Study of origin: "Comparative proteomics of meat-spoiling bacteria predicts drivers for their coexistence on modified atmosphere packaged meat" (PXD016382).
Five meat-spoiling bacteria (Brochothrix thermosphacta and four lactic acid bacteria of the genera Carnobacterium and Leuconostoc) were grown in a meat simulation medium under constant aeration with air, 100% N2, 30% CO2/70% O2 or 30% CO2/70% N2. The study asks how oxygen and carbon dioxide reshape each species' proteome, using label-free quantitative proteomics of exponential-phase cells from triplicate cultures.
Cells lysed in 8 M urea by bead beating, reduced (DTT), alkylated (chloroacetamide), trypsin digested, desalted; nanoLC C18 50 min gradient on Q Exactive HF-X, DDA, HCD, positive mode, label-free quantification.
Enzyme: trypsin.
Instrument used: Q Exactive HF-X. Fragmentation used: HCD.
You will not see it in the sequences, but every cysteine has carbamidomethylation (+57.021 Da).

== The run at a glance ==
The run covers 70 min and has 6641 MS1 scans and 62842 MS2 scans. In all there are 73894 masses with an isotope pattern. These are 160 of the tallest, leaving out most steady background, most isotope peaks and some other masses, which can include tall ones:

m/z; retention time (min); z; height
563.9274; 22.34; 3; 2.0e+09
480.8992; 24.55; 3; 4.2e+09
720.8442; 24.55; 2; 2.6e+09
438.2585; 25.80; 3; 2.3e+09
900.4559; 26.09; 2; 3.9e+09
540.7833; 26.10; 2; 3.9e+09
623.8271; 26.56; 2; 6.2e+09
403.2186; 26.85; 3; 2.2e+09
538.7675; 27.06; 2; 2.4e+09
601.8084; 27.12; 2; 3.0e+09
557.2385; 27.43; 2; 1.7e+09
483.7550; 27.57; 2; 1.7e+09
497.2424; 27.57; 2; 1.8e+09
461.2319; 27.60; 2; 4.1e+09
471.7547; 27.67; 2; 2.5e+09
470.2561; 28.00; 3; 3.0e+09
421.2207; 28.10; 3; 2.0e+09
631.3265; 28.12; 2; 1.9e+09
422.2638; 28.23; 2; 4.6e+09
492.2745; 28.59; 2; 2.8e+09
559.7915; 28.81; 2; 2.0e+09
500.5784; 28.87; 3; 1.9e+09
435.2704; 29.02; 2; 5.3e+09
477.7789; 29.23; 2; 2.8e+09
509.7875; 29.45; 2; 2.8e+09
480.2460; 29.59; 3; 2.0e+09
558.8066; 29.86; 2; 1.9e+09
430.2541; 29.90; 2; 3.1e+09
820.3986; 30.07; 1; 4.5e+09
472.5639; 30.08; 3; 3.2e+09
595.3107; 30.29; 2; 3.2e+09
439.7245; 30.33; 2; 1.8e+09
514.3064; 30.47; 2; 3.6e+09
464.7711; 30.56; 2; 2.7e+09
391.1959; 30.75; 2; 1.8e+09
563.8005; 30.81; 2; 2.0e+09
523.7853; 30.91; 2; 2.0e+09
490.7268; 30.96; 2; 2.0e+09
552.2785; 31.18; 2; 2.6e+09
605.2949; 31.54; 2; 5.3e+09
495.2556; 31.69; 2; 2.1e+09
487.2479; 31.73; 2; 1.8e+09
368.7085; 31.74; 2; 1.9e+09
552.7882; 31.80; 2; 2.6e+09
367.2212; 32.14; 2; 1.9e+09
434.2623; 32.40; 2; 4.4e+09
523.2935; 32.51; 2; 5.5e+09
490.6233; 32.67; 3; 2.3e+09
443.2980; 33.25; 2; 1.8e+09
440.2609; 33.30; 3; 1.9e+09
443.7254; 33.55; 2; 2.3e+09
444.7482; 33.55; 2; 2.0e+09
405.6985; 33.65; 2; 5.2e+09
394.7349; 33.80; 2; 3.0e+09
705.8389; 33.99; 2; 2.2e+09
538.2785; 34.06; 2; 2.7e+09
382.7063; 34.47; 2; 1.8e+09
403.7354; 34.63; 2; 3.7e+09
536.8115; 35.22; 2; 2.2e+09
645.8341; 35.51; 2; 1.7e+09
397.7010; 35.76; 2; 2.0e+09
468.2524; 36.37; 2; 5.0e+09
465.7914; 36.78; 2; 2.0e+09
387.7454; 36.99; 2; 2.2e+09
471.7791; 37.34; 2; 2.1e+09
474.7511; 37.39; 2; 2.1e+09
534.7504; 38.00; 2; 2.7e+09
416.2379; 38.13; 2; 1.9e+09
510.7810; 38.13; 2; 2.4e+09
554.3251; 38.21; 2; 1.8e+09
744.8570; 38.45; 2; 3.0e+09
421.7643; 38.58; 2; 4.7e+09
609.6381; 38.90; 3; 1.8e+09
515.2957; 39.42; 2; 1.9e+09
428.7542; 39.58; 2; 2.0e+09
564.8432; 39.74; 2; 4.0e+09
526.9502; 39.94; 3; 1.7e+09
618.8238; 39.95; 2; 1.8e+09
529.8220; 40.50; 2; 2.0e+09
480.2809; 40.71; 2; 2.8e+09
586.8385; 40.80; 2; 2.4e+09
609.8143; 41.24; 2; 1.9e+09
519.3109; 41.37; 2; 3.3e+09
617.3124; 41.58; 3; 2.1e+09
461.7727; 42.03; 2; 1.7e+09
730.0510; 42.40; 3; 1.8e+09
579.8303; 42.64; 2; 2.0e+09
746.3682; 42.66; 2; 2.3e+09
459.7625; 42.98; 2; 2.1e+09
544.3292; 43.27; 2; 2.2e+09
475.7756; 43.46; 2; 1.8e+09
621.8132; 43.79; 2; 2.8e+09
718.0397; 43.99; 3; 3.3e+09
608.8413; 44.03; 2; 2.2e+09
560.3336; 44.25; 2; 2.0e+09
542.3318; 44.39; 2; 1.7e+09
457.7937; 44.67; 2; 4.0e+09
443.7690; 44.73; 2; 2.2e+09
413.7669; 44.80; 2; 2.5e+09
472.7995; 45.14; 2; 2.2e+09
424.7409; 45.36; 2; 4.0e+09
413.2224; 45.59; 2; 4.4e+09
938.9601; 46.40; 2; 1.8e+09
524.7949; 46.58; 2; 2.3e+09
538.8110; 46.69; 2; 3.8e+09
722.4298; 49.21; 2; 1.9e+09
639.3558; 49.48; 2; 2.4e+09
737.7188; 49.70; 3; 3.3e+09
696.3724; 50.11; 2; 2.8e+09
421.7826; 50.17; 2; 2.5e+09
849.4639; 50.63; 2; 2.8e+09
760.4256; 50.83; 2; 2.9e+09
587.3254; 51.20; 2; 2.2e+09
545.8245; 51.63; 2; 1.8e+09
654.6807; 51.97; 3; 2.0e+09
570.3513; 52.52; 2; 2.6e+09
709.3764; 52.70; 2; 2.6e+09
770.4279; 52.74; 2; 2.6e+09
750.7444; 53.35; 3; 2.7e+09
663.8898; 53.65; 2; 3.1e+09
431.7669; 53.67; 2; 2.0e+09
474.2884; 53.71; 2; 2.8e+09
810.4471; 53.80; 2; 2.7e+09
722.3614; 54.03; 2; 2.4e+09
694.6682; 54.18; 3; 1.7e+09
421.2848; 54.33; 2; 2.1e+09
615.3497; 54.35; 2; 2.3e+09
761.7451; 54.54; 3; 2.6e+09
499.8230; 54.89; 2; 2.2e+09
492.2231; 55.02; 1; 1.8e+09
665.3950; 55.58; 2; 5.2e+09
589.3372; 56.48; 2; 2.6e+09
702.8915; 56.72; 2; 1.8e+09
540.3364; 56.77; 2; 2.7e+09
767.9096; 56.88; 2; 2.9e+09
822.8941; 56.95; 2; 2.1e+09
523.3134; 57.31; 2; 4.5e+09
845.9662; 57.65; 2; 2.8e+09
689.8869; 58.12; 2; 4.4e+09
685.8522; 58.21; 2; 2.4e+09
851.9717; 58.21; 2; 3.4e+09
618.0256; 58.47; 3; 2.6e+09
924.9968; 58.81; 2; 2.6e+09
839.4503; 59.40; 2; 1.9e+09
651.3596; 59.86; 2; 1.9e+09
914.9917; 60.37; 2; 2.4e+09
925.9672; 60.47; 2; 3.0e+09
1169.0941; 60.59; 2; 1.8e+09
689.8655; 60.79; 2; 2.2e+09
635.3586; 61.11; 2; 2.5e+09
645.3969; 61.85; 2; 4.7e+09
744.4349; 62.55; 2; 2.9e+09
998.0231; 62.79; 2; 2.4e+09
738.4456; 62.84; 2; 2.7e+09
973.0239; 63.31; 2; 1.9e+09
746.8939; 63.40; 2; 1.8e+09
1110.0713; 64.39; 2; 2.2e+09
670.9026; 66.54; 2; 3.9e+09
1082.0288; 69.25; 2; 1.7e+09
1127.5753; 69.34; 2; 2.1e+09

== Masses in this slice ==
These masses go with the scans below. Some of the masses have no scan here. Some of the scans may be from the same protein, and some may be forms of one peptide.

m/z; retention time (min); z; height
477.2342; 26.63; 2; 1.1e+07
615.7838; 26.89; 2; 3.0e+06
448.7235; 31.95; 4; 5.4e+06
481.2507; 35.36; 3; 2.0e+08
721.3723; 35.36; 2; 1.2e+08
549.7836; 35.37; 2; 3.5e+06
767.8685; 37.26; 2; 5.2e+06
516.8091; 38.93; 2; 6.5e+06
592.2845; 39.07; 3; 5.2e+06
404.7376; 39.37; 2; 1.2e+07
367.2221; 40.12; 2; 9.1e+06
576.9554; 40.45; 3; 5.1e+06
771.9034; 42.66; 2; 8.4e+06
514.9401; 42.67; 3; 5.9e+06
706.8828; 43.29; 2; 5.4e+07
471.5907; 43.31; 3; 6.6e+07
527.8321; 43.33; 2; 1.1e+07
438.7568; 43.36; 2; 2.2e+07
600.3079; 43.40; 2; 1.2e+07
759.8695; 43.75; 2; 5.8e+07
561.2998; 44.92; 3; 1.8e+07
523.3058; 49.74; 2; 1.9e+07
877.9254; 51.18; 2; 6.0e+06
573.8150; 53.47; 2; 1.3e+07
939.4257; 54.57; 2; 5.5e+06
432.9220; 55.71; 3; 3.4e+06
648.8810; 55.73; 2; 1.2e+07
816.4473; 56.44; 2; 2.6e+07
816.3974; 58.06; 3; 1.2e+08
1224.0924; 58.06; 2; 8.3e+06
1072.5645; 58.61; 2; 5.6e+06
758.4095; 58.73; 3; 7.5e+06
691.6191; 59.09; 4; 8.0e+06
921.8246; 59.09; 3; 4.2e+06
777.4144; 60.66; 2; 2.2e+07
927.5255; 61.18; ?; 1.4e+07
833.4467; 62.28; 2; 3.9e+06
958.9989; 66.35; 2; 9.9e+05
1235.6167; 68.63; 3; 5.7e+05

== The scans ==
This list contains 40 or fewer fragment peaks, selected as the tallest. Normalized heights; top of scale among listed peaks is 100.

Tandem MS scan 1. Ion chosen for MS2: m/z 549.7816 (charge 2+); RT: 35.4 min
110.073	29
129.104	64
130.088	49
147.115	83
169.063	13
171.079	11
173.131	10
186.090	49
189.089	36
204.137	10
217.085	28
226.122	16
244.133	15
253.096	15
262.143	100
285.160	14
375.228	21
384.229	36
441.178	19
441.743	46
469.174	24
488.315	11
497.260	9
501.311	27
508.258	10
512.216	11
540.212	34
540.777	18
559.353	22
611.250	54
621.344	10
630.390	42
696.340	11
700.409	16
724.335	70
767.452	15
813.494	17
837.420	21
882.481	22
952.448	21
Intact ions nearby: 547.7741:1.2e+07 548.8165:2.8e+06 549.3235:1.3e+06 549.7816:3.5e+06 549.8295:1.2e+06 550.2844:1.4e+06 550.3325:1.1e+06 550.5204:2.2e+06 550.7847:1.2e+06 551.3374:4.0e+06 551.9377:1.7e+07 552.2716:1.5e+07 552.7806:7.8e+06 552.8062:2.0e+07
Annotated peaks:
- y1, 147.115
- y2, 262.143
- y3, 375.228
- y4, 488.315
- y5, 559.353
- y6, 630.390
- y7, 767.452
- y7²⁺, 384.229
- y8, 882.481
- y8²⁺, 441.743
- b2, 217.085
- b4, 469.174
- b5, 540.212
- b6, 611.250
- b7, 724.335
- b8, 837.420
- b9, 952.448
- y1-H2O, 129.104
- y1-NH3, 130.088
- y2-H2O, 244.133
- y9-H2O²⁺, 497.260
- a2, 189.089
- a4, 441.178
- a5, 512.216
- a7, 696.340
- p-H2O²⁺, 540.777
- internal DH, 253.096
- imm. H, 110.073
Sequence: SEDHAALIDK
Match confidence: near certain
Source protein: ATP synthase subunit b (atpF, A0AAW9JYK0)

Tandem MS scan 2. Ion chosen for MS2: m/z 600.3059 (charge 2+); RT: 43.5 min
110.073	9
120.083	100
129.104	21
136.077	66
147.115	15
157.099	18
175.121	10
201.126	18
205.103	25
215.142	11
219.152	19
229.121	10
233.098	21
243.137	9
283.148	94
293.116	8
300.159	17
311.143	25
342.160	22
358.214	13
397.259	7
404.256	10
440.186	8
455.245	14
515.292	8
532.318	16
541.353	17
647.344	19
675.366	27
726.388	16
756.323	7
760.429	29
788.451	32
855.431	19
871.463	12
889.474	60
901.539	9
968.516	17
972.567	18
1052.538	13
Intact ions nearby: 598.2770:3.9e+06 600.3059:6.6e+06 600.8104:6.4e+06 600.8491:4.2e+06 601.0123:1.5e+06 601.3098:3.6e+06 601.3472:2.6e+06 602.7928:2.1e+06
Annotated peaks:
- y1, 147.115
- y4, 404.256
- y5, 532.318
- y6, 647.344
- y7, 760.429
- y8, 889.474
- y9, 1052.538
- b2, 311.143
- b3, 440.186
- y1-H2O, 129.104
- y5-NH3, 515.292
- y8-H2O, 871.463
- a2, 283.148
- internal SI, 201.126
- internal EL-CO, 215.142
- internal EL, 243.137
- internal YE, 293.116
- imm. F, 120.083
- imm. Y, 136.077
Sequence: FYELDQGSIK
Match confidence: very likely
Source protein: ABC transporter ATP-binding protein (RAK27_02760, A0AAW9JVR1)
Another precursor seems to contribute: EVAIIYISHR (2+, m/z 600.85): y1 175.121, b2 229.121, b3 300.159, y5 675.366, y6 788.451, y7 901.539

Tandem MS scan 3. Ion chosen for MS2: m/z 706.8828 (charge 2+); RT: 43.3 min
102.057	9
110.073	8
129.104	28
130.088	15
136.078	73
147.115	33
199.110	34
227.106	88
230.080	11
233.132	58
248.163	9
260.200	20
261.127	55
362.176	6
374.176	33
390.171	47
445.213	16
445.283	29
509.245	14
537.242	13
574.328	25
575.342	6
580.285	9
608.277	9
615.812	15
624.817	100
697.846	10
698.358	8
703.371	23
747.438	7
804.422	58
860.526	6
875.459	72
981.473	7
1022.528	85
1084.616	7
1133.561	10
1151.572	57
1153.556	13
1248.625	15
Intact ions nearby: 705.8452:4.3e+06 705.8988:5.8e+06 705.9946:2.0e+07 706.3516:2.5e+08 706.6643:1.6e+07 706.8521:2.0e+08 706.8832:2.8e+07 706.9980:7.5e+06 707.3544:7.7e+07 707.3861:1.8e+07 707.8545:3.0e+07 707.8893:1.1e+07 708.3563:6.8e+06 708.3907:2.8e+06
Annotated peaks:
- y1, 147.115
- y2, 248.163
- y7, 747.438
- y8, 860.526
- y10, 1084.616
- b2, 230.080
- b9, 981.473
- y1-H2O, 129.104
- y1-NH3, 130.088
- b12-H2O, 1248.625
- b12-H2O²⁺, 624.817
- imm. H, 110.073
Sequence: NDVSHLSIDIATK
Match confidence: near certain
Source protein: ATP synthase subunit b (atpF, A0AAW9JYK0)
Another precursor seems to contribute: YPEFATEEGQLK (2+, m/z 706.35): y2 260.200, b2 261.127, b3 390.171, y4 445.283, b4 537.242, y5 574.328, b5 608.277, y6 703.371, y7 804.422, y8 875.459, y9 1022.528, y10 1151.572

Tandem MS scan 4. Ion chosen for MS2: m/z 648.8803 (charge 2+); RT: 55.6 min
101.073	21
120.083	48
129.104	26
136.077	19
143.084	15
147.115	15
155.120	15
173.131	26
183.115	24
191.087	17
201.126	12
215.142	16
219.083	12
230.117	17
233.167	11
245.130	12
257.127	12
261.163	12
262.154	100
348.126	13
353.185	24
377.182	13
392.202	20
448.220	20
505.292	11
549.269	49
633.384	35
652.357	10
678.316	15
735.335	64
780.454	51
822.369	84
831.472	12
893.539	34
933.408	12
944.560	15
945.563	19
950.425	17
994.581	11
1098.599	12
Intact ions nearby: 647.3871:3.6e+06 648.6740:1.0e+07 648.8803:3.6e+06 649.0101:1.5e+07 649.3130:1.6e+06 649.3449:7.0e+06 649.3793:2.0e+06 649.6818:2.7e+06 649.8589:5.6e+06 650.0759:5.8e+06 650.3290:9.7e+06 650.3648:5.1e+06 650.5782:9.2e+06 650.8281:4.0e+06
Annotated peaks:
- y1, 147.115
- b2, 219.083
- b3, 348.126
- a2, 191.087
Sequence: SMEVILNHLLK
Match confidence: very likely
Source protein: HD domain-containing protein (RAK27_09530, A0AAW9K3Y3)

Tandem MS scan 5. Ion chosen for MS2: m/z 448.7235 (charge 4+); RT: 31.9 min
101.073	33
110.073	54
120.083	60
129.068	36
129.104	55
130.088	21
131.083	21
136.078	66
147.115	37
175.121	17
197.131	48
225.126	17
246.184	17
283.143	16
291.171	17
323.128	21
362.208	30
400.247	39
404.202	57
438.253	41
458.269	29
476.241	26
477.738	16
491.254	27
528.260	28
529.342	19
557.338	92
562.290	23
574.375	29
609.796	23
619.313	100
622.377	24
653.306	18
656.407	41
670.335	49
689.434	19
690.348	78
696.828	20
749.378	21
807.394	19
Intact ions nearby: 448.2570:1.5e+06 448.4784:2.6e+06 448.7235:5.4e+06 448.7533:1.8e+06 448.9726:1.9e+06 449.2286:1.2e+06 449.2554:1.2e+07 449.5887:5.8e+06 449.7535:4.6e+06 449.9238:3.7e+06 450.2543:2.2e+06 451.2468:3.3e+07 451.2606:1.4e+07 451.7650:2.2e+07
Annotated peaks:
- y1, 175.121
- y6, 670.335
- y7, 807.394
- y7²⁺, 404.202
- y8²⁺, 477.738
- y9²⁺, 528.260
- y10²⁺, 609.796
- y11²⁺, 653.306
- y12²⁺, 696.828
- b2-NH3, 225.126
- a1, 101.073
- imm. H, 110.073
- imm. F, 120.083
- imm. Y, 136.078
Sequence: QLGTSSYTFHGAEHTR
Match confidence: near certain
Source protein: HD domain-containing protein (RAK27_09530, A0AAW9K3Y3)
Another precursor seems to contribute: KTDLVVAGAEAGSK (3+, m/z 449.25): y1 147.115, y3 291.171, y4 362.208, b4 458.269, y5 491.254, b5 557.338, y6 562.290, y7 619.313, b6 656.407, y8 690.348

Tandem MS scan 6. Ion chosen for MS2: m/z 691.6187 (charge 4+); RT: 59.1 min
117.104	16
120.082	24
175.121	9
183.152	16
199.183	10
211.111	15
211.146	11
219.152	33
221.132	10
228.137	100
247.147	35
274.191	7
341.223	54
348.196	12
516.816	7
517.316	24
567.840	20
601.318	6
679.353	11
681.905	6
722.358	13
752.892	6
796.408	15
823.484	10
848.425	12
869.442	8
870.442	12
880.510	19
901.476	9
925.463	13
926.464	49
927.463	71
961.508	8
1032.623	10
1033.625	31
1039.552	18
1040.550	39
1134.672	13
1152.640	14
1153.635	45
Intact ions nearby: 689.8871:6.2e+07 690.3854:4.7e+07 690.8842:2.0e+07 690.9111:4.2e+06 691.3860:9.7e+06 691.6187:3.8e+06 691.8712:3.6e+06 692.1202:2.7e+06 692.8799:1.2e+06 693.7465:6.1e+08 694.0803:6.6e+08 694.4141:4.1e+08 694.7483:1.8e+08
Annotated peaks:
- y1, 175.121
- y8, 880.510
- y12²⁺, 679.353
- y13²⁺, 752.892
- y14²⁺, 796.408
- y16²⁺, 901.476
- y16³⁺, 601.318
- b7, 848.425
- b8, 961.508
- b9-H2O, 1040.550
- b10-H2O, 1153.635
- a2, 221.132
- internal LSF, 348.196
- imm. F, 120.082
Sequence: TFDKLNELPLSFFDNTPHGTIISR via the M+1 peak
Match confidence: very likely
Source protein: ABC transporter ATP-binding protein (RAK27_02760, A0AAW9JVR1)

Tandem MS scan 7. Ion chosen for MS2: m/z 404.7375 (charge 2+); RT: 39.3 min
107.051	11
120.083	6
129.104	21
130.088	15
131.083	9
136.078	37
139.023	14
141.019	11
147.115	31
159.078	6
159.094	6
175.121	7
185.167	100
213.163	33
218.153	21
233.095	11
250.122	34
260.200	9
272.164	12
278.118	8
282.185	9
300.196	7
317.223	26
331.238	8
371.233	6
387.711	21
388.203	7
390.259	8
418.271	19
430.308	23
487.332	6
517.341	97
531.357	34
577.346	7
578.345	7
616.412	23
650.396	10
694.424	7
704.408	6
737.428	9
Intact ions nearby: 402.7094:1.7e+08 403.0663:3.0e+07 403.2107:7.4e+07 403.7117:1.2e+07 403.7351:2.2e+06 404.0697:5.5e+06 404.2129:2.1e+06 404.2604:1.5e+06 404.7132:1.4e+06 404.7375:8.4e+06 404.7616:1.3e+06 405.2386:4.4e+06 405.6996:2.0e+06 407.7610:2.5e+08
Annotated peaks:
- y1, 147.115
- y2, 260.200
- y3, 317.223
- y4, 418.271
- y5, 531.357
- y6, 694.424
- b2, 278.118
- y1-H2O, 129.104
- y1-NH3, 130.088
- y3-NH3, 300.196
- a2, 250.122
- internal LTG, 272.164
- imm. Y, 136.078
Sequence: NYLTGLK
Match confidence: near certain
Source protein: Putative endonuclease (BTBSAS_120026, A0A2X0QYX8, Brochothrix thermosphacta)

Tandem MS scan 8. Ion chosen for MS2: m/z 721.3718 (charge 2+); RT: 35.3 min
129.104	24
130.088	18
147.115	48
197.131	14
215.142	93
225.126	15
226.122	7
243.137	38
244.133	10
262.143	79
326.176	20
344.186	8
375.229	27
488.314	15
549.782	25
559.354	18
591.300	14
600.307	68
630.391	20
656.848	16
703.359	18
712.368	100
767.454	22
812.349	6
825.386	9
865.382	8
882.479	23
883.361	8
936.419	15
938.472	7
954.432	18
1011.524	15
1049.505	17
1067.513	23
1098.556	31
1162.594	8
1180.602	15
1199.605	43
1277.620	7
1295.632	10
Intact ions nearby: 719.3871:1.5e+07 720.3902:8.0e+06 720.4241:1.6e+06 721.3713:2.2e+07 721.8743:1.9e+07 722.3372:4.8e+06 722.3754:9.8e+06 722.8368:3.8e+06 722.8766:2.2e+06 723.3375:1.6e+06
Relative to scan 1, the neutral mass is about 343.18 Da heavier. The two peak together, so the shorter may have broken off the longer in the ion source. The peaks in common include that scan's y1, y2, y3, y4, y5, y6, y7 and y8. Moved by the same mass: scan 1's b4 to 812.349 (b7 here), b6 to 954.432 (b9 here), b7 to 1067.513 (b10 here), b8 to 1180.602 (b11 here), b9 to 1295.632 (b12 here).
Annotated peaks:
- y1, 147.115
- y2, 262.143
- y3, 375.229
- y4, 488.314
- y5, 559.354
- y6, 630.391
- y7, 767.454
- y8, 882.479
- y9, 1011.524
- y10, 1098.556
- y10²⁺, 549.782
- y11, 1199.605
- y11²⁺, 600.307
- y12²⁺, 656.848
- b2, 243.137
- b3, 344.186
- b7, 812.349
- b9, 954.432
- b10, 1067.513
- b11, 1180.602
- b12, 1295.632
- y1-H2O, 129.104
- y1-NH3, 130.088
- y2-H2O, 244.133
- y11-H2O²⁺, 591.300
- b2-H2O, 225.126
- b3-H2O, 326.176
- b8-H2O, 865.382
- b9-H2O, 936.419
- b10-H2O, 1049.505
- b11-H2O, 1162.594
- b12-H2O, 1277.620
- a2, 215.142
- p-H2O²⁺, 712.368
Sequence: ELTSEDHAALIDK
Match confidence: near certain
Source protein: ATP synthase subunit b (atpF, A0AAW9JYK0)

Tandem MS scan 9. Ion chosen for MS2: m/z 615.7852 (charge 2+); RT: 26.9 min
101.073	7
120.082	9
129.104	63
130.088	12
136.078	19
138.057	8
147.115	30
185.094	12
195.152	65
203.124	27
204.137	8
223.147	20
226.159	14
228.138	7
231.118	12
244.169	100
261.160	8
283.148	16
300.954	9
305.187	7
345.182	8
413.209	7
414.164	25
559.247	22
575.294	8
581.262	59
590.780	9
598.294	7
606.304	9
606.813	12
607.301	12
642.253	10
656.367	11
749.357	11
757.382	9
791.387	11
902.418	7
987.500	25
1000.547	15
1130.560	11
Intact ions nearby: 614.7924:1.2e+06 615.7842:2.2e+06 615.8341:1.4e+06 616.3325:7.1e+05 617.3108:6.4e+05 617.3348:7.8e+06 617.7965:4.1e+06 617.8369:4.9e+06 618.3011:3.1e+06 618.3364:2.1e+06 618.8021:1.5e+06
Annotated peaks: -
Sequence: no reliable match

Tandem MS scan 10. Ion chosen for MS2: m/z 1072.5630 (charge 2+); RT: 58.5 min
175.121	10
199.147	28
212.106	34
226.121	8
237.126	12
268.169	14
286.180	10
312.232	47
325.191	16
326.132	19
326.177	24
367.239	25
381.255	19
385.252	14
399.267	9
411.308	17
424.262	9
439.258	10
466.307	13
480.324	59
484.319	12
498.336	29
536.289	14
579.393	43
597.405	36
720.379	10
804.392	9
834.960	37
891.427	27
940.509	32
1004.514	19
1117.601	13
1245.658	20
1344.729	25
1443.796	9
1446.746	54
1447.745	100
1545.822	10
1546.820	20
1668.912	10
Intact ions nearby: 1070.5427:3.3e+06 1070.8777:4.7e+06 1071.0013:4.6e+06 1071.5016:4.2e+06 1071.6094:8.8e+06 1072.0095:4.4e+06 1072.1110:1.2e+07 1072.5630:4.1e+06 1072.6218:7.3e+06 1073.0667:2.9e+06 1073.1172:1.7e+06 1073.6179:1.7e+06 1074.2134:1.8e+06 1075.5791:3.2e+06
Annotated peaks:
- y1, 175.121
- y7, 804.392
- y8, 891.427
- y9, 1004.514
- y10, 1117.601
- y11, 1245.658
- y12, 1344.729
- y13, 1443.796
- y15²⁺, 834.960
- y17²⁺, 940.509
- b15, 1668.912
- a2, 237.126
- internal PQV, 325.191
- internal PQVV, 424.262
- internal PNPQV, 536.289
Sequence: TYPNPQVVQLISSQIDADR
Match confidence: near certain
Source protein: HD domain-containing protein (RAK27_09530, A0AAW9K3Y3)
Another precursor seems to contribute: VVLVSVVPNIDTSVCAIQTK (2+, m/z 1071.60): b2 199.147, b3 312.232, b5 498.336, b6 597.405, y6 720.379, y13 1446.746, y14 1545.822

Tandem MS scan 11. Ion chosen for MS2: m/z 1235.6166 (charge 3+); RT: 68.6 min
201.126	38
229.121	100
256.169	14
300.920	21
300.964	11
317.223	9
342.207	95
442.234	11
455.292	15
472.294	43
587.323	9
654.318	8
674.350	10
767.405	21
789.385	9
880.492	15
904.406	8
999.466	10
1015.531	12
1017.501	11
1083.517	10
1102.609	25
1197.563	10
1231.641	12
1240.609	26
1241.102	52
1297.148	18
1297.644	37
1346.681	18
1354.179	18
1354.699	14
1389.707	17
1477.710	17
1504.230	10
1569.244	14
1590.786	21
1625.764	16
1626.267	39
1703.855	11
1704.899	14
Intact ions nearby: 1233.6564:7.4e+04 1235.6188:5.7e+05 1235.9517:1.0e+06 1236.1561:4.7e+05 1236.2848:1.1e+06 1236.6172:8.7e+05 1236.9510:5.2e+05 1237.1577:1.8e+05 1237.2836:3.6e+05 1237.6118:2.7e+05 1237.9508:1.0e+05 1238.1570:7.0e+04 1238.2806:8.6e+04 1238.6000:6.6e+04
Annotated peaks:
- y3, 317.223
- y6, 674.350
- y7, 789.385
- y8, 904.406
- y18²⁺, 1017.501
- y22²⁺, 1240.609
- y23²⁺, 1297.148
- y27²⁺, 1504.230
- y29²⁺, 1625.764
- b2, 229.121
- b3, 342.207
- b4, 455.292
- b9, 999.466
- a2, 201.126
- y22²⁺ iso1, 1241.102
- y23²⁺ iso1, 1297.644
- y29²⁺ iso1, 1626.267
Sequence: DLIINEDDALISDLMSERPVFVTVDDDQNDVAK
Match confidence: very likely
Source protein: Magnesium transporter MgtE (mgtE, A0AAW9K256)

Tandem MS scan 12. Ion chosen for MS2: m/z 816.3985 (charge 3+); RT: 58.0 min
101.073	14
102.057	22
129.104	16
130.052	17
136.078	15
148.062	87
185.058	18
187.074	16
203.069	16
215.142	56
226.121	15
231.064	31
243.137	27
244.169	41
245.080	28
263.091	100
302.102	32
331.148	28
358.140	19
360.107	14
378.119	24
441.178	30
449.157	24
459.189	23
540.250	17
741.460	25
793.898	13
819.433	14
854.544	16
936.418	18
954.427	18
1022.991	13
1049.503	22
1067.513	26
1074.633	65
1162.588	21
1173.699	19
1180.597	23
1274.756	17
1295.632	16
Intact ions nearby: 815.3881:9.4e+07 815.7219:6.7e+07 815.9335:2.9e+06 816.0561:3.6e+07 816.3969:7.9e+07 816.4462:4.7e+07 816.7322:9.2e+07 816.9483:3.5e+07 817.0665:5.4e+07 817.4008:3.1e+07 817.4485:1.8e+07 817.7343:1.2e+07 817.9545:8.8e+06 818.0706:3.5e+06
Against scan 8, this peptide measures about 1005.44 Da heavier. Recurring here: scan 8's b2, b9, b10, b11 and b12.
Annotated peaks:
- y1, 148.062
- y2, 263.091
- y3, 378.119
- y4, 449.157
- b2, 243.137
- b9, 954.427
- b10, 1067.513
- b11, 1180.597
- b12, 1295.632
- b14²⁺, 793.898
- y1-H2O, 130.052
- y2-H2O, 245.080
- y3-H2O, 360.107
- b9-H2O, 936.418
- b10-H2O, 1049.503
- b11-H2O, 1162.588
- a1, 102.057
- a2, 215.142
- internal EG, 187.074
- internal DD-CO, 203.069
- internal DD, 231.064
- internal ADD, 302.102
- imm. Y, 136.078
Sequence: ELTSEDHAALIDKYIEGLADDE
Match confidence: very likely
Source protein: ATP synthase subunit b (atpF, A0AAW9JYK0)

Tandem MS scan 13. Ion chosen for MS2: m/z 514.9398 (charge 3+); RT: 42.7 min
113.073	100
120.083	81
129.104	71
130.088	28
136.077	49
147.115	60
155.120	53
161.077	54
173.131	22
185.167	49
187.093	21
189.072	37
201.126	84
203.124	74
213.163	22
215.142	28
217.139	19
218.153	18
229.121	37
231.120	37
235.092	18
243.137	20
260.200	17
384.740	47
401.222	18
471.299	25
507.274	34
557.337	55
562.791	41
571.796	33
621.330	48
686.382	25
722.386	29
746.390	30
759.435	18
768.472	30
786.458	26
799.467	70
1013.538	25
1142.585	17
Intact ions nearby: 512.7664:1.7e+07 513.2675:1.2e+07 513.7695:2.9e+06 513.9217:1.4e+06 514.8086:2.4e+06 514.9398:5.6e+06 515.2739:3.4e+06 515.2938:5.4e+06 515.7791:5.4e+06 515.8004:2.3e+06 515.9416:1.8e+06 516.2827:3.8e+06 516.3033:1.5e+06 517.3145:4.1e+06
Annotated peaks:
- y1, 147.115
- y2, 260.200
- y9, 1013.538
- y9²⁺, 507.274
- y10, 1142.585
- y10²⁺, 571.796
- y11²⁺, 621.330
- b2, 189.072
- y1-H2O, 129.104
- y1-NH3, 130.088
- y10-H2O²⁺, 562.791
- a2, 161.077
Sequence: GMIVETGTHDELLK
Match confidence: very likely
Source protein: ABC transporter ATP-binding protein (RAK27_02760, A0AAW9JVR1)

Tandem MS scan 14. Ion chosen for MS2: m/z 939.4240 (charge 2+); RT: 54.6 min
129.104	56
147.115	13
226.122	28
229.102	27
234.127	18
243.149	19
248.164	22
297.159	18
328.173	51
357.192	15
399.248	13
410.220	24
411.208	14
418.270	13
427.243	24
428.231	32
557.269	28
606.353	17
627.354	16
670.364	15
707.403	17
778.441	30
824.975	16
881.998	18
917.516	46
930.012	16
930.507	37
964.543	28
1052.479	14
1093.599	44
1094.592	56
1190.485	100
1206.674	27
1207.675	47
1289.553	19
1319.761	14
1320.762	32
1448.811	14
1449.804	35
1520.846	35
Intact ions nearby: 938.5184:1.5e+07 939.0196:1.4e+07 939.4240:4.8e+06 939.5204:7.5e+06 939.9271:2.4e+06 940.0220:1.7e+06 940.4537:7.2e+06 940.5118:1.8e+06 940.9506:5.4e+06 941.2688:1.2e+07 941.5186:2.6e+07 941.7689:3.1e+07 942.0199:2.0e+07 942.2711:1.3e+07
Annotated peaks:
- y11, 1190.485
- y12, 1289.553
- a2, 234.127
Sequence: NFPMVVPGDGGWDDSER
Match confidence: toss-up
Source protein: HD domain-containing protein (RAK27_09530, A0AAW9K3Y3), if the peptide is right

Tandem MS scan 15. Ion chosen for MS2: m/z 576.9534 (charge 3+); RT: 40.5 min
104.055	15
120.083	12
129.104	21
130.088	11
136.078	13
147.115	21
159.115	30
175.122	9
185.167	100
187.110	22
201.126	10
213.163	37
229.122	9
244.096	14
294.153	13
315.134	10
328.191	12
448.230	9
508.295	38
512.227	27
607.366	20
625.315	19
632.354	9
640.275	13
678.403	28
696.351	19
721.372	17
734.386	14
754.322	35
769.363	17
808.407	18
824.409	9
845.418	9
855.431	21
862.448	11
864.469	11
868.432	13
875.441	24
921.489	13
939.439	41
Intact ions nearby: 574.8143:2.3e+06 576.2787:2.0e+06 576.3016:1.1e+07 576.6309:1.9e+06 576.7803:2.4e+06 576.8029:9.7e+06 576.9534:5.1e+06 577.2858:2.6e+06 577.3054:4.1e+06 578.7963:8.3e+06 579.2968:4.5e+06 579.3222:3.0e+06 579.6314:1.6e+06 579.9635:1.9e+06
Annotated peaks:
- y1, 147.115
- y6, 734.386
- y7, 862.448
- b6, 640.275
- b7, 754.322
- y1-H2O, 129.104
- y1-NH3, 130.088
- y7-NH3, 845.418
- imm. M, 104.055
Sequence: AREN[Ammonia-loss]GENIQDEMLVK
Match confidence: long shot
Source protein: ATP synthase subunit b (atpF, A0AAW9JYK0), if the peptide is right

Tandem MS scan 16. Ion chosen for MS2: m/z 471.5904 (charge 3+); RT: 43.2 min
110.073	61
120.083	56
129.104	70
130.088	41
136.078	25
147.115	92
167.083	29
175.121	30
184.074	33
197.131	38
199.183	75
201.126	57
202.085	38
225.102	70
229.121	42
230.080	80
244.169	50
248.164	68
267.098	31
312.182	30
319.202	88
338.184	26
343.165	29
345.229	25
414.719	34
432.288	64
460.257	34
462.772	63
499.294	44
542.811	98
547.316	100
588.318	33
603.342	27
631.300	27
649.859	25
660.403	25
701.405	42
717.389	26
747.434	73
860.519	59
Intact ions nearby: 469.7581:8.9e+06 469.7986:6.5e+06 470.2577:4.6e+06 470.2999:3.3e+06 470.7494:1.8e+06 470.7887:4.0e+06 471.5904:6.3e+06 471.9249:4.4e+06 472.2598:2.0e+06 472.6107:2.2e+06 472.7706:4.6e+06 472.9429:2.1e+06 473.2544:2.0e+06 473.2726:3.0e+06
Same neutral mass as scan 3, at another charge and at about the same time. The peaks in common include that scan's b2, y1, y2, y7 and y8.
Annotated peaks:
- y1, 147.115
- y2, 248.164
- y3, 319.202
- y4, 432.288
- y5, 547.316
- y6, 660.403
- y7, 747.434
- y8, 860.519
- y9²⁺, 499.294
- y10²⁺, 542.811
- y12²⁺, 649.859
- b2, 230.080
- y1-H2O, 129.104
- y1-NH3, 130.088
- a2, 202.085
- internal LS, 201.126
- internal SH, 225.102
- internal ID, 229.121
- internal SHL, 338.184
- imm. H, 110.073
Sequence: NDVSHLSIDIATK
Match confidence: near certain
Source protein: ATP synthase subunit b (atpF, A0AAW9JYK0)
Another precursor seems to contribute: QLLQDLGR (2+, m/z 471.78): y1 175.121, y3 345.229, y4 460.257, y5 588.318, y6 701.405

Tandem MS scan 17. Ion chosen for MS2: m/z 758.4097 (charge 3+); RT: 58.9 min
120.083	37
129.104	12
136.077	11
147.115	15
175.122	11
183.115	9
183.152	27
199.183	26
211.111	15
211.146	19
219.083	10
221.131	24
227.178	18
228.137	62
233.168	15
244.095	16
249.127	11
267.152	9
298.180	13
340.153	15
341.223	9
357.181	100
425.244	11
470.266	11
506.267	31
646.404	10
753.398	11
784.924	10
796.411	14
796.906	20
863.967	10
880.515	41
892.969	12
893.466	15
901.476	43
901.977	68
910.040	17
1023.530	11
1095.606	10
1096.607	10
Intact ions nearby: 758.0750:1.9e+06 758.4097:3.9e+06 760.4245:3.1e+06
Annotated peaks:
- y1, 175.122
- y6, 646.404
- y8, 880.515
- y10, 1095.606
- y14²⁺, 796.411
- y16²⁺, 901.476
- b2, 228.137
- b3, 357.181
- b4, 470.266
- y16-NH3²⁺, 892.969
- b2-NH3, 211.111
- b3-NH3, 340.153
- internal LP-CO, 183.152
- internal II-CO, 199.183
- internal LP, 211.146
- internal II, 227.178
- internal NE, 244.095
- internal PLS, 298.180
- imm. F, 120.083
- y14²⁺ iso1, 796.906
- y16-NH3²⁺ iso1, 893.466
- y16²⁺ iso1, 901.977
- y10 iso1, 1096.607
Sequence: LNELPLSFFDNTPHGTIISR via the M+2 peak
Match confidence: very likely
Source protein: ABC transporter ATP-binding protein (RAK27_02760, A0AAW9JVR1)

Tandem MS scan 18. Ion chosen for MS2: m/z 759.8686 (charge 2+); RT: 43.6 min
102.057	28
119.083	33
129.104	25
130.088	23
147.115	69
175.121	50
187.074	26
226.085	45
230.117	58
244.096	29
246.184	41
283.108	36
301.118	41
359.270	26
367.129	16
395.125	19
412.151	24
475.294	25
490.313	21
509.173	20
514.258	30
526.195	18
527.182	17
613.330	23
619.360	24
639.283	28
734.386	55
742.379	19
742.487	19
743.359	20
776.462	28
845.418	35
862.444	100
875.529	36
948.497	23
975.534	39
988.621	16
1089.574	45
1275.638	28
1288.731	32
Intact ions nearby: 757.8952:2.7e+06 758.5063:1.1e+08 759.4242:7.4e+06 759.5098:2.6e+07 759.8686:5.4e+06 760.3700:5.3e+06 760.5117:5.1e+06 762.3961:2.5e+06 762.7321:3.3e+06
Annotated peaks:
- y1, 147.115
- y2, 246.184
- y3, 359.270
- y4, 490.313
- y5, 619.360
- y6, 734.386
- y7, 862.444
- y8, 975.534
- y9, 1089.574
- y11, 1275.638
- b2, 244.096
- b3, 301.118
- y1-H2O, 129.104
- y1-NH3, 130.088
- y7-NH3, 845.418
- b2-H2O, 226.085
- b3-H2O, 283.108
- b4-H2O, 412.151
- b5-H2O, 526.195
- b5-NH3, 527.182
- b6-H2O, 639.283
- a1, 102.057
- internal GE, 187.074
Sequence: ENGENIQDEMLVK
Match confidence: near certain
Source protein: ATP synthase subunit b (atpF, A0AAW9JYK0)
Another precursor seems to contribute: TQGDQIVTTVTLNK (2+, m/z 759.42): b2 230.117, y4 475.294, b7 742.379, y7 776.462, y8 875.529, y9 988.621, y12 1288.731

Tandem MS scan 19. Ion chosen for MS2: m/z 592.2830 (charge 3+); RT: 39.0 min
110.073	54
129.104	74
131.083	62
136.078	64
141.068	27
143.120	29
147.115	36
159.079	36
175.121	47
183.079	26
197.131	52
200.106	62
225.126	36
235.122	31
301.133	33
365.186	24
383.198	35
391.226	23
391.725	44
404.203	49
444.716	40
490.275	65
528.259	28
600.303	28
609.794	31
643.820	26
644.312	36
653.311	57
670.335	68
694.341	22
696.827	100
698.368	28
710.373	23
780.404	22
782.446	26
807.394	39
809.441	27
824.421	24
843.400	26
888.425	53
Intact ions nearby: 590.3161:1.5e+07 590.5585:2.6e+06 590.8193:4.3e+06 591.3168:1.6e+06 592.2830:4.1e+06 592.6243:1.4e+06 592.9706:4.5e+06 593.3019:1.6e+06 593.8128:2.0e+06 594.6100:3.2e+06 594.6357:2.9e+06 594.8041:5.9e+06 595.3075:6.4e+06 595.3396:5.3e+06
Against scan 5, this peptide measures about 17.04 Da lighter. The peaks in common include scan 5's y1, y6, y7, y7²⁺, y9²⁺, y10²⁺, y11²⁺ and y12²⁺.
Annotated peaks:
- y1, 175.121
- y6, 670.335
- y7, 807.394
- y7²⁺, 404.203
- y9²⁺, 528.259
- y10²⁺, 609.794
- y11²⁺, 653.311
- y12²⁺, 696.827
- b2, 225.126
- b4, 383.198
- b4-H2O, 365.186
- a2, 197.131
- internal GT-CO, 131.083
- internal GT-H2O, 141.068
- internal GT, 159.079
- imm. H, 110.073
- imm. Y, 136.078
Sequence: [Gln->pyro-Glu]-QLGTSSYTFHGAEHTR
Match confidence: near certain
Source protein: HD domain-containing protein (RAK27_09530, A0AAW9K3Y3)

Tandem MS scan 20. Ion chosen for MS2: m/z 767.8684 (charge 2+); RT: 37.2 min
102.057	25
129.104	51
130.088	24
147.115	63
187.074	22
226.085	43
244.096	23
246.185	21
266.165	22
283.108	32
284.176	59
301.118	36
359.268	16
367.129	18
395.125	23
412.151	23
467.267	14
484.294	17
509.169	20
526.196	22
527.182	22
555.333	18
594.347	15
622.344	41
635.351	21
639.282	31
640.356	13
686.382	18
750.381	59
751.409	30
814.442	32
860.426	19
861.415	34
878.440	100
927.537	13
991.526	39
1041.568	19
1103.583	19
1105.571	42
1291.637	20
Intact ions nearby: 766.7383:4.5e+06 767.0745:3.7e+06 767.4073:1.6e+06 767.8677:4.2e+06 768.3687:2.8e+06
Compared with scan 18, this peptide measures about 16.00 Da heavier. Recurring here: that scan's b2, b3, y1, y2 and y3. Shifted by that mass: scan 18's y5 to 635.351, y6 to 750.381, y7 to 878.440, y8 to 991.526, y9 to 1105.571.
Annotated peaks:
- y1, 147.115
- y2, 246.185
- y3, 359.268
- y5, 635.351
- y6, 750.381
- y7, 878.440
- y8, 991.526
- y9, 1105.571
- y11, 1291.637
- b2, 244.096
- b3, 301.118
- y1-H2O, 129.104
- y1-NH3, 130.088
- y6-CH4SO, 686.382
- y7-CH4SO, 814.442
- y7-H2O, 860.426
- y7-NH3, 861.415
- y9-CH4SO, 1041.568
- b2-H2O, 226.085
- b3-H2O, 283.108
- b4-H2O, 412.151
- b5-H2O, 526.196
- b5-NH3, 527.182
- b6-H2O, 639.282
- a1, 102.057
- internal GE, 187.074
Sequence: ENGENIQDEM[Oxidation]LVK
Match confidence: near certain
Source protein: ATP synthase subunit b (atpF, A0AAW9JYK0)

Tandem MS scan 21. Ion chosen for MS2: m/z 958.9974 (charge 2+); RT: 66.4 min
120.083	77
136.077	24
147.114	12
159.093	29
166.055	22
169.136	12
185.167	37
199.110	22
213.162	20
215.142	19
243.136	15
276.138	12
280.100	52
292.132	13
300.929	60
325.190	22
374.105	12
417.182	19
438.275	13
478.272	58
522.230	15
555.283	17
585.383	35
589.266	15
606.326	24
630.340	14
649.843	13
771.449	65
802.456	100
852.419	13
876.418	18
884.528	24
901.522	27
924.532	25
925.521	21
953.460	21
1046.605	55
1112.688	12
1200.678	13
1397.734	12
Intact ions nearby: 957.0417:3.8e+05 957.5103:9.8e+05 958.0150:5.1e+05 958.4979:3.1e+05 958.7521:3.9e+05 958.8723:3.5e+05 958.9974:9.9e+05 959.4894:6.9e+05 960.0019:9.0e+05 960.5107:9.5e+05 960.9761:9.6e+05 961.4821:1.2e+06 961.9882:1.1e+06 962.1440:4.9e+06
Annotated peaks:
- y1, 166.055
- y2, 280.100
- y4, 522.230
- b3, 417.182
- b5, 589.266
- imm. W, 159.093
Sequence: TEWATPNLILQQLENM[Oxidation]
Match confidence: very likely
Source protein: D-alanyl carrier protein (dltC, A0AAW9JXL5)

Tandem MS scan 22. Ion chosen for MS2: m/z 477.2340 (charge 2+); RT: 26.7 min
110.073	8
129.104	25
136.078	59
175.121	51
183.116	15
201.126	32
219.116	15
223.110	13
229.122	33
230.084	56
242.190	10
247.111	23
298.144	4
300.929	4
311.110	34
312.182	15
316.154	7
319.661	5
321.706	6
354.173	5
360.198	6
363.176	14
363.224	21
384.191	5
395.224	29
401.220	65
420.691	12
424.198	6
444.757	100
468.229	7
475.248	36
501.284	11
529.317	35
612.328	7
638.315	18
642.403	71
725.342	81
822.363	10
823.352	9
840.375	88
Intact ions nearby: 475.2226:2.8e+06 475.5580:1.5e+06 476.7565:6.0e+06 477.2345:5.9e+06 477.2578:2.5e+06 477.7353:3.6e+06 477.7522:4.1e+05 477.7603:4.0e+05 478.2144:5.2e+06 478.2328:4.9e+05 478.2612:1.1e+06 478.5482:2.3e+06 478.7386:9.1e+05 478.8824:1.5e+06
Annotated peaks:
- y1, 175.121
- y2, 312.182
- y3, 475.248
- y4, 638.315
- y4²⁺, 319.661
- y5, 725.342
- y5²⁺, 363.176
- y6, 840.375
- y6²⁺, 420.691
- b2, 229.122
- b3, 316.154
- y5-H2O²⁺, 354.173
- y6-H2O, 822.363
- y6-NH3, 823.352
- b3-H2O, 298.144
- a2, 201.126
- p-H2O²⁺, 468.229
- imm. H, 110.073
- imm. Y, 136.078
Sequence: IDSYYHR
Match confidence: near certain
Source protein: ABC transporter ATP-binding protein (RAK27_02760, A0AAW9JVR1)
Another precursor seems to contribute: YM[Oxidation]LKPER (2+, m/z 476.76): b2 311.110, y3 401.220, b3 424.198, y4 529.317, y5 642.403

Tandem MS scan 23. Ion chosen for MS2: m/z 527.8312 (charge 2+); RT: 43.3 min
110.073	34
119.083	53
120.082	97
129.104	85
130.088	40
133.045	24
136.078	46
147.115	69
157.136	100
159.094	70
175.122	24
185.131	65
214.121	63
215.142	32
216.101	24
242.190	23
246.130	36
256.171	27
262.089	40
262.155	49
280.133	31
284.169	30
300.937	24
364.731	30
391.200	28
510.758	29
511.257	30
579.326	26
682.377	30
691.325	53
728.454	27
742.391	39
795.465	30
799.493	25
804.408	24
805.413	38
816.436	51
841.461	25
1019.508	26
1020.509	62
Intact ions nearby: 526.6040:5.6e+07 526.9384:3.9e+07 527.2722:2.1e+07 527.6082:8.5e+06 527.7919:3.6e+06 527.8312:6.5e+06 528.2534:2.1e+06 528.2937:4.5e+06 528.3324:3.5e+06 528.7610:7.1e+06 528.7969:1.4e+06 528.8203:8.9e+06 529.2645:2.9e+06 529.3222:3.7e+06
Annotated peaks:
- y1, 147.115
- y6, 728.454
- y6²⁺, 364.731
- y7, 799.493
- b3, 256.171
- b7, 682.377
- b8, 795.465
- y1-H2O, 129.104
- y1-NH3, 130.088
- y2-H2O, 242.190
- imm. H, 110.073
- imm. F, 120.082
Sequence: AALAHAFIIK
Match confidence: near certain
Source protein: ABC transporter ATP-binding protein (RAK27_02760, A0AAW9JVR1)
Another precursor seems to contribute: LATCLSQLYHESR (3+, m/z 526.60): y1 175.122, b2 185.131, y2 262.155, y3 391.200, y5 691.325, y6 804.408, y8 1019.508

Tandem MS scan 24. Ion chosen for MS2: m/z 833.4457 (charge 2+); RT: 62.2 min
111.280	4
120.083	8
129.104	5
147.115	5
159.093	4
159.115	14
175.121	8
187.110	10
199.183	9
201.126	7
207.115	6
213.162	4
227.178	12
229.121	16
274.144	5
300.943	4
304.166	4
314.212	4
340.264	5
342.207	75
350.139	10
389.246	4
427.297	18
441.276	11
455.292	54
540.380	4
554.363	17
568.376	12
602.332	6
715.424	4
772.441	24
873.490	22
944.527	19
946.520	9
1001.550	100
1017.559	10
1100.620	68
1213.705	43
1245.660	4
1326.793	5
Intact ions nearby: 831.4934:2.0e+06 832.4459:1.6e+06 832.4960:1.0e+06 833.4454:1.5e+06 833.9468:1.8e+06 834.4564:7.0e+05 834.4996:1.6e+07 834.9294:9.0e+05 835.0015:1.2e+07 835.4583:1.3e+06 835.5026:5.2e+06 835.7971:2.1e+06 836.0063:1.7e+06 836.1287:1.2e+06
Annotated peaks:
- y1, 147.115
- y3, 389.246
- y8, 946.520
- y9, 1017.559
- b2, 187.110
- b3, 274.144
- y1-H2O, 129.104
- a2, 159.115
- imm. F, 120.083
Sequence: SVSFDLATDLDIIEK
Match confidence: very likely
Source protein: HD domain-containing protein (RAK27_09530, A0AAW9K3Y3)

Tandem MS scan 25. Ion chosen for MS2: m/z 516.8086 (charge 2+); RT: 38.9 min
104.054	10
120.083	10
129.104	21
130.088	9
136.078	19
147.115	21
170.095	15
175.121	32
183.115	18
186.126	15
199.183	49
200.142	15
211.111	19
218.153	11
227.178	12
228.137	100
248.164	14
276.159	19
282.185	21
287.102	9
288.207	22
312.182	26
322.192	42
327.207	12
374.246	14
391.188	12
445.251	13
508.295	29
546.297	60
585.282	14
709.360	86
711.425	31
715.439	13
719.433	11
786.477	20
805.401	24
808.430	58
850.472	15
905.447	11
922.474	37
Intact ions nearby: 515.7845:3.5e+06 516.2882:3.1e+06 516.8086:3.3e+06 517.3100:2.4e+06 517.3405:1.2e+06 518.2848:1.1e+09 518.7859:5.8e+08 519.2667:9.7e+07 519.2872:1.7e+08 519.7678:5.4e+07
Annotated peaks:
- y1, 175.121
- y2, 322.192
- b6, 711.425
- y4-H2O, 546.297
- p-NH3²⁺, 508.295
- imm. F, 120.083
Sequence: RLQAIEFR
Match confidence: very likely
Source protein: Tetratricopeptide repeat protein (RAK27_09445, A0AAW9K5D1)

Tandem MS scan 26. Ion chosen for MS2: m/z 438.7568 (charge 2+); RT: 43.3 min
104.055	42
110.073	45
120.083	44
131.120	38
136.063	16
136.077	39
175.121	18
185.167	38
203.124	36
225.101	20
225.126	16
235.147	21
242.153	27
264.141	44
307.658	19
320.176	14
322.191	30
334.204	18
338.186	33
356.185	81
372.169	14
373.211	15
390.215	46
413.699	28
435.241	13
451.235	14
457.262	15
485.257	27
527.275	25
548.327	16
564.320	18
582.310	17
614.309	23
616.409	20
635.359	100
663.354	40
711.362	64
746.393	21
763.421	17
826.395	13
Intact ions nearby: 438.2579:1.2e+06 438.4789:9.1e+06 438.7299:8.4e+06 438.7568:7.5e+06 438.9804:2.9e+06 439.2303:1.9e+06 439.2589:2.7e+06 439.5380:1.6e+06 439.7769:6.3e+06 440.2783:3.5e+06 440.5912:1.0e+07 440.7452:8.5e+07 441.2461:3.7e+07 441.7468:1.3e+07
Annotated peaks:
- y1, 175.121
- y2, 322.191
- y3, 451.235
- y4, 564.320
- y5, 635.359
- y6, 763.421
- b2, 242.153
- y6-NH3, 746.393
- y6-H2O²⁺, 373.211
- b2-NH3, 225.126
- imm. F, 120.083
Sequence: LQAIEFR
Match confidence: near certain
Source protein: Tetratricopeptide repeat protein (RAK27_09445, A0AAW9K5D1)
Another precursor seems to contribute: LSHFPIMVDPSHGTGR (4+, m/z 438.48): b3 338.186, y4 390.215, b4 485.257, y5 527.275, b5 582.310, y6 614.309, y7 711.362, y8 826.395

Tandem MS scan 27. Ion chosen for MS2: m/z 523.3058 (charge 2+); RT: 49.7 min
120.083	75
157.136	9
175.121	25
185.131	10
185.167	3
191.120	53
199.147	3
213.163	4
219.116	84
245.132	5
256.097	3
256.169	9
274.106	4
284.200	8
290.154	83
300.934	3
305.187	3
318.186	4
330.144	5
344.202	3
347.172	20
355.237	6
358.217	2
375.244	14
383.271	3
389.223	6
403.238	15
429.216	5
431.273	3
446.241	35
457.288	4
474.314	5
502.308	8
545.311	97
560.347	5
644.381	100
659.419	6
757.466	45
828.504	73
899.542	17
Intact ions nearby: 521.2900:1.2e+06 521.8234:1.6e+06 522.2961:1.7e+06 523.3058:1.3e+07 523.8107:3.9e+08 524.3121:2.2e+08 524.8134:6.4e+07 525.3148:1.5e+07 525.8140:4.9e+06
Annotated peaks:
- y3, 305.187
- y6, 560.347
- y7, 659.419
- b3, 274.106
- b3-H2O, 256.097
Sequence: ASDIVAAITGK
Match confidence: very likely
Source protein: HD domain-containing protein (RAK27_09530, A0AAW9K3Y3)

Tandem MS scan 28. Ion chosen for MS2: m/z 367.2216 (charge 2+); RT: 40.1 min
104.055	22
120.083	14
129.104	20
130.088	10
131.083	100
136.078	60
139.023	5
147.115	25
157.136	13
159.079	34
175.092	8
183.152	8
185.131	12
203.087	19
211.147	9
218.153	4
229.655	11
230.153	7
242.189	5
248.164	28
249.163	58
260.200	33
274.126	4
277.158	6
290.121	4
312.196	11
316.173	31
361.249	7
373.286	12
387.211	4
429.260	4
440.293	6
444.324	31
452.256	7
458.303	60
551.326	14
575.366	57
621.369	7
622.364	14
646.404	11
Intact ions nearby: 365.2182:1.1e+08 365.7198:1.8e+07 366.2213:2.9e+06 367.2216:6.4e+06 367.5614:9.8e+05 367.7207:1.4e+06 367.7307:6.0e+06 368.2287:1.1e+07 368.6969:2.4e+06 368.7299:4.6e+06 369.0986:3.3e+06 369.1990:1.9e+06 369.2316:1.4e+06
Annotated peaks:
- y1, 147.115
- y2, 260.200
- y3, 373.286
- y4, 444.324
- y5, 575.366
- y6, 646.404
- b2, 159.079
- b3, 290.121
- y1-H2O, 129.104
- y1-NH3, 130.088
- y2-H2O, 242.189
- a2, 131.083
- internal AI-CO, 157.136
- internal AM-CO, 175.092
- internal AI, 185.131
- internal AM, 203.087
- internal AMA, 274.126
- internal MAI, 316.173
- internal AMAI, 387.211
- internal MAIL, 429.260
- imm. M, 104.055
Sequence: SAMAILK
Match confidence: near certain
Source protein: Magnesium transporter MgtE (mgtE, A0AAW9K256)

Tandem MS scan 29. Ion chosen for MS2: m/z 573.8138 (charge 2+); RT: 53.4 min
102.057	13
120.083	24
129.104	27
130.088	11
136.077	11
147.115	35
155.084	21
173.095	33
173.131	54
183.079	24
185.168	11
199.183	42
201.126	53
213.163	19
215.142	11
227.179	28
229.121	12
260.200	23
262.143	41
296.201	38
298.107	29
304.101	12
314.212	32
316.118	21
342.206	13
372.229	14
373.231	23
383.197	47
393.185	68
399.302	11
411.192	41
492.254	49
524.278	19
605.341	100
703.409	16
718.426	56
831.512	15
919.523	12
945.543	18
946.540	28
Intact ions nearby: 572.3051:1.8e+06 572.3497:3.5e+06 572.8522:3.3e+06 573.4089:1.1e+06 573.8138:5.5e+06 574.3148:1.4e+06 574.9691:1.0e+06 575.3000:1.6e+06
Annotated peaks:
- y1, 147.115
- y2, 262.143
- y3, 393.185
- y4, 492.254
- y5, 605.341
- y6, 718.426
- y7, 831.512
- y8, 946.540
- b3, 316.118
- y1-H2O, 129.104
- y1-NH3, 130.088
- b2-H2O, 183.079
- b3-H2O, 298.107
- b4-H2O, 411.192
- b5-H2O, 524.278
- a1, 102.057
- a2, 173.095
- internal LV-CO, 185.168
- internal LI-CO, 199.183
- internal DL-CO, 201.126
- internal LV, 213.163
- internal LI, 227.179
- internal DL, 229.121
- internal DLI, 342.206
Sequence: EADLILVMDK
Match confidence: near certain
Source protein: ABC transporter ATP-binding protein (RAK27_02760, A0AAW9JVR1)

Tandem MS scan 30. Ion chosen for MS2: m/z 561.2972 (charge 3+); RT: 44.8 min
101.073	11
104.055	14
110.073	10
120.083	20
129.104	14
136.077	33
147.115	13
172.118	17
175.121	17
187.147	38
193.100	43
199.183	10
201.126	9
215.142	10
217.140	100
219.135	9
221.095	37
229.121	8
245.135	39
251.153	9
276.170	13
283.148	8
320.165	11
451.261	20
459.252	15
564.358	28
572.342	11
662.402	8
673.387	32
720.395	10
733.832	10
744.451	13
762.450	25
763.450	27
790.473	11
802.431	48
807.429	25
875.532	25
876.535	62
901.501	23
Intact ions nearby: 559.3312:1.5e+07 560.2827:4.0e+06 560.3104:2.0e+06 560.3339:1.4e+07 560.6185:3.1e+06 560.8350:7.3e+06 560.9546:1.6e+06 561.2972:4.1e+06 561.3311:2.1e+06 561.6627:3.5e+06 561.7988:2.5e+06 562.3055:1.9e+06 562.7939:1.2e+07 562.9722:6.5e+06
Annotated peaks: -
Sequence: unidentified

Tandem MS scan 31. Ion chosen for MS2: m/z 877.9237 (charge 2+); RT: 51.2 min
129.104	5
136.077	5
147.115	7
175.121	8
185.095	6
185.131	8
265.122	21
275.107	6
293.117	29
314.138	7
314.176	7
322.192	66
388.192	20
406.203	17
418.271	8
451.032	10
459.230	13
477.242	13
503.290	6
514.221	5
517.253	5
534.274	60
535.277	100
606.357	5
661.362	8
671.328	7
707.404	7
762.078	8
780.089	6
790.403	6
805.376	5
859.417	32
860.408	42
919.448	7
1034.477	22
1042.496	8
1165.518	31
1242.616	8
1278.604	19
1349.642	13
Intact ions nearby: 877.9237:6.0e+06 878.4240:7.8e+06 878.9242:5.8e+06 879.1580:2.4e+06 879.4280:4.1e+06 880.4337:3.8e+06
Annotated peaks:
- y1, 147.115
- y4, 503.290
- y6, 661.362
- y7, 790.403
- y8, 919.448
- y9, 1034.477
- y10, 1165.518
- y11, 1278.604
- y12, 1349.642
- b2, 293.117
- b3, 406.203
- b4, 477.242
- y1-H2O, 129.104
- b2-H2O, 275.107
- b3-H2O, 388.192
- b4-H2O, 459.230
- a2, 265.122
- imm. Y, 136.077
Sequence: EYLALMDEESANEIK
Match confidence: near certain
Source protein: Magnesium transporter MgtE (mgtE, A0AAW9K256)
Another precursor seems to contribute: SPEAESLEELYVM[Oxidation]SR (2+, m/z 878.42): y1 175.121, b2 185.095, b3 314.138, b5 514.221, y5 671.328, y8 1042.496, y10 1242.616

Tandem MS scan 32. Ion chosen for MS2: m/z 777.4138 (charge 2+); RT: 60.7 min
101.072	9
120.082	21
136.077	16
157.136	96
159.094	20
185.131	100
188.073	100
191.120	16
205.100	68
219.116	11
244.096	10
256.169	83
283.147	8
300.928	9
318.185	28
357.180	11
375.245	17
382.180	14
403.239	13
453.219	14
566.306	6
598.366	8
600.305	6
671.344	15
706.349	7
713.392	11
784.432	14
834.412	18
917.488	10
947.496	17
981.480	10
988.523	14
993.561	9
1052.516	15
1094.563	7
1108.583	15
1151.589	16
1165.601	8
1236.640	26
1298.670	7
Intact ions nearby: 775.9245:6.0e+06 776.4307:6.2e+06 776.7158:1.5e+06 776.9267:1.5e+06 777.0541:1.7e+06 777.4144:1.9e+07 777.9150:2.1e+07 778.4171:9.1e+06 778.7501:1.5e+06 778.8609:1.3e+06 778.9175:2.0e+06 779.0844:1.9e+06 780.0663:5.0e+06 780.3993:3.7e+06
Annotated peaks:
- y1, 205.100
- y2, 318.185
- y7, 917.488
- y8, 988.523
- y9, 1151.589
- b2, 185.131
- b3, 256.169
- b4, 403.239
- b5, 566.306
- b9, 993.561
- b10, 1108.583
- b11, 1236.640
- a2, 157.136
- a4, 375.245
- internal AF-CO, 191.120
- internal AF, 219.116
- internal DQ, 244.096
- internal LDQ, 357.180
- internal AFY, 382.180
- internal AFYA, 453.219
- imm. Q, 101.072
- imm. F, 120.082
- imm. Y, 136.077
- imm. W, 159.094
Sequence: AIAFYADKLDQIW
Match confidence: near certain
Source protein: Tetratricopeptide repeat protein (RAK27_09445, A0AAW9K5D1)

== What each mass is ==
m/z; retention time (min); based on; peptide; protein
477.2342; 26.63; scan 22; IDSYYHR; ABC transporter ATP-binding protein (A0AAW9JVR1)
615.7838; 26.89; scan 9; unknown; -
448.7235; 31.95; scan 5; QLGTSSYTFHGAEHTR; HD domain-containing protein (A0AAW9K3Y3)
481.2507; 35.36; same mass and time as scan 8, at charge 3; ELTSEDHAALIDK; atpF
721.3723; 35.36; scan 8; ELTSEDHAALIDK; atpF
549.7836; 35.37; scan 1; SEDHAALIDK; atpF
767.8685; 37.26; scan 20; ENGENIQDEM[Oxidation]LVK; atpF
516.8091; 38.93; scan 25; RLQAIEFR; Tetratricopeptide repeat protein (A0AAW9K5D1)
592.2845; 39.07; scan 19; [Gln->pyro-Glu]-QLGTSSYTFHGAEHTR; HD domain-containing protein (A0AAW9K3Y3)
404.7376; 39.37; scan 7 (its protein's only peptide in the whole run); NYLTGLK; Putative endonuclease (A0A2X0QYX8) (rests on one peptide)
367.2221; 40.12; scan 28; SAMAILK; mgtE
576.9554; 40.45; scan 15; AREN[Ammonia-loss]GENIQDEMLVK (only a guess); atpF, if the peptide is right
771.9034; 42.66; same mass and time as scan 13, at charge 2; GMIVETGTHDELLK; ABC transporter ATP-binding protein (A0AAW9JVR1)
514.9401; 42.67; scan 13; GMIVETGTHDELLK; ABC transporter ATP-binding protein (A0AAW9JVR1)
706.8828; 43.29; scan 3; NDVSHLSIDIATK; atpF
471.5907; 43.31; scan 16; NDVSHLSIDIATK; atpF
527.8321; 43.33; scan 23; AALAHAFIIK; ABC transporter ATP-binding protein (A0AAW9JVR1)
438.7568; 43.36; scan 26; LQAIEFR; Tetratricopeptide repeat protein (A0AAW9K5D1)
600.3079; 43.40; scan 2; FYELDQGSIK; ABC transporter ATP-binding protein (A0AAW9JVR1)
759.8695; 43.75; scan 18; ENGENIQDEMLVK; atpF
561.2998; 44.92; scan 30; unknown; -
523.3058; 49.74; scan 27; ASDIVAAITGK; HD domain-containing protein (A0AAW9K3Y3)
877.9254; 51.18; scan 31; EYLALMDEESANEIK; mgtE
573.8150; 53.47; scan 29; EADLILVMDK; ABC transporter ATP-binding protein (A0AAW9JVR1)
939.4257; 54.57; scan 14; NFPMVVPGDGGWDDSER (uncertain); HD domain-containing protein (A0AAW9K3Y3), if the peptide is right
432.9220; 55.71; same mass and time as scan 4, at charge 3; SMEVILNHLLK; HD domain-containing protein (A0AAW9K3Y3)
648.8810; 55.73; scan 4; SMEVILNHLLK; HD domain-containing protein (A0AAW9K3Y3)
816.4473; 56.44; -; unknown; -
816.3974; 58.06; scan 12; ELTSEDHAALIDKYIEGLADDE; atpF
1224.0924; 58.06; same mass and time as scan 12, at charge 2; ELTSEDHAALIDKYIEGLADDE; atpF
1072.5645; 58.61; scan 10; TYPNPQVVQLISSQIDADR; HD domain-containing protein (A0AAW9K3Y3)
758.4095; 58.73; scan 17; LNELPLSFFDNTPHGTIISR via the M+2 peak; ABC transporter ATP-binding protein (A0AAW9JVR1)
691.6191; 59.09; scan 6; TFDKLNELPLSFFDNTPHGTIISR via the M+1 peak; ABC transporter ATP-binding protein (A0AAW9JVR1)
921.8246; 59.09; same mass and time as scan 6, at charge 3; TFDKLNELPLSFFDNTPHGTIISR via the M+1 peak; ABC transporter ATP-binding protein (A0AAW9JVR1)
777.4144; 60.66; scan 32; AIAFYADKLDQIW; Tetratricopeptide repeat protein (A0AAW9K5D1)
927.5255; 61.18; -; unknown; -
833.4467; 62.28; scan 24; SVSFDLATDLDIIEK; HD domain-containing protein (A0AAW9K3Y3)
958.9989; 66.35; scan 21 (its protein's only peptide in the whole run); TEWATPNLILQQLENM[Oxidation]; dltC (rests on one peptide)
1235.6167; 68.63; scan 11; DLIINEDDALISDLMSERPVFVTVDDDQNDVAK; mgtE

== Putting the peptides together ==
- Scans 1, 3, 8, 12, 16, 18 and 20: 5 peptides of ATP synthase subunit b (atpF, A0AAW9JYK0). These scans cover residues 89-101, 130-142 and 147-168 of its 168 residues. Scan 15 may belong here too.
- Scans 2, 6, 13, 17, 22, 23 and 29: 7 peptides of ABC transporter ATP-binding protein (RAK27_02760, A0AAW9JVR1). These scans cover residues 104-127, 395-404, 458-467 and 546-576 of its 583 residues.
- Scans 4, 5, 10, 19, 24 and 27: 5 peptides of HD domain-containing protein (RAK27_09530, A0AAW9K3Y3). These scans cover residues 49-64, 167-185, 251-261, 332-346 and 401-411 of its 461 residues. Scan 14 may belong here too.
- Scans 11, 28 and 31: 3 peptides of Magnesium transporter MgtE (mgtE, A0AAW9K256). These scans cover residues 115-129, 158-164 and 193-225 of its 457 residues.
- Scans 25, 26 and 32: 3 peptides of Tetratricopeptide repeat protein (RAK27_09445, A0AAW9K5D1). These scans cover residues 5-12 and 148-160 of its 160 residues.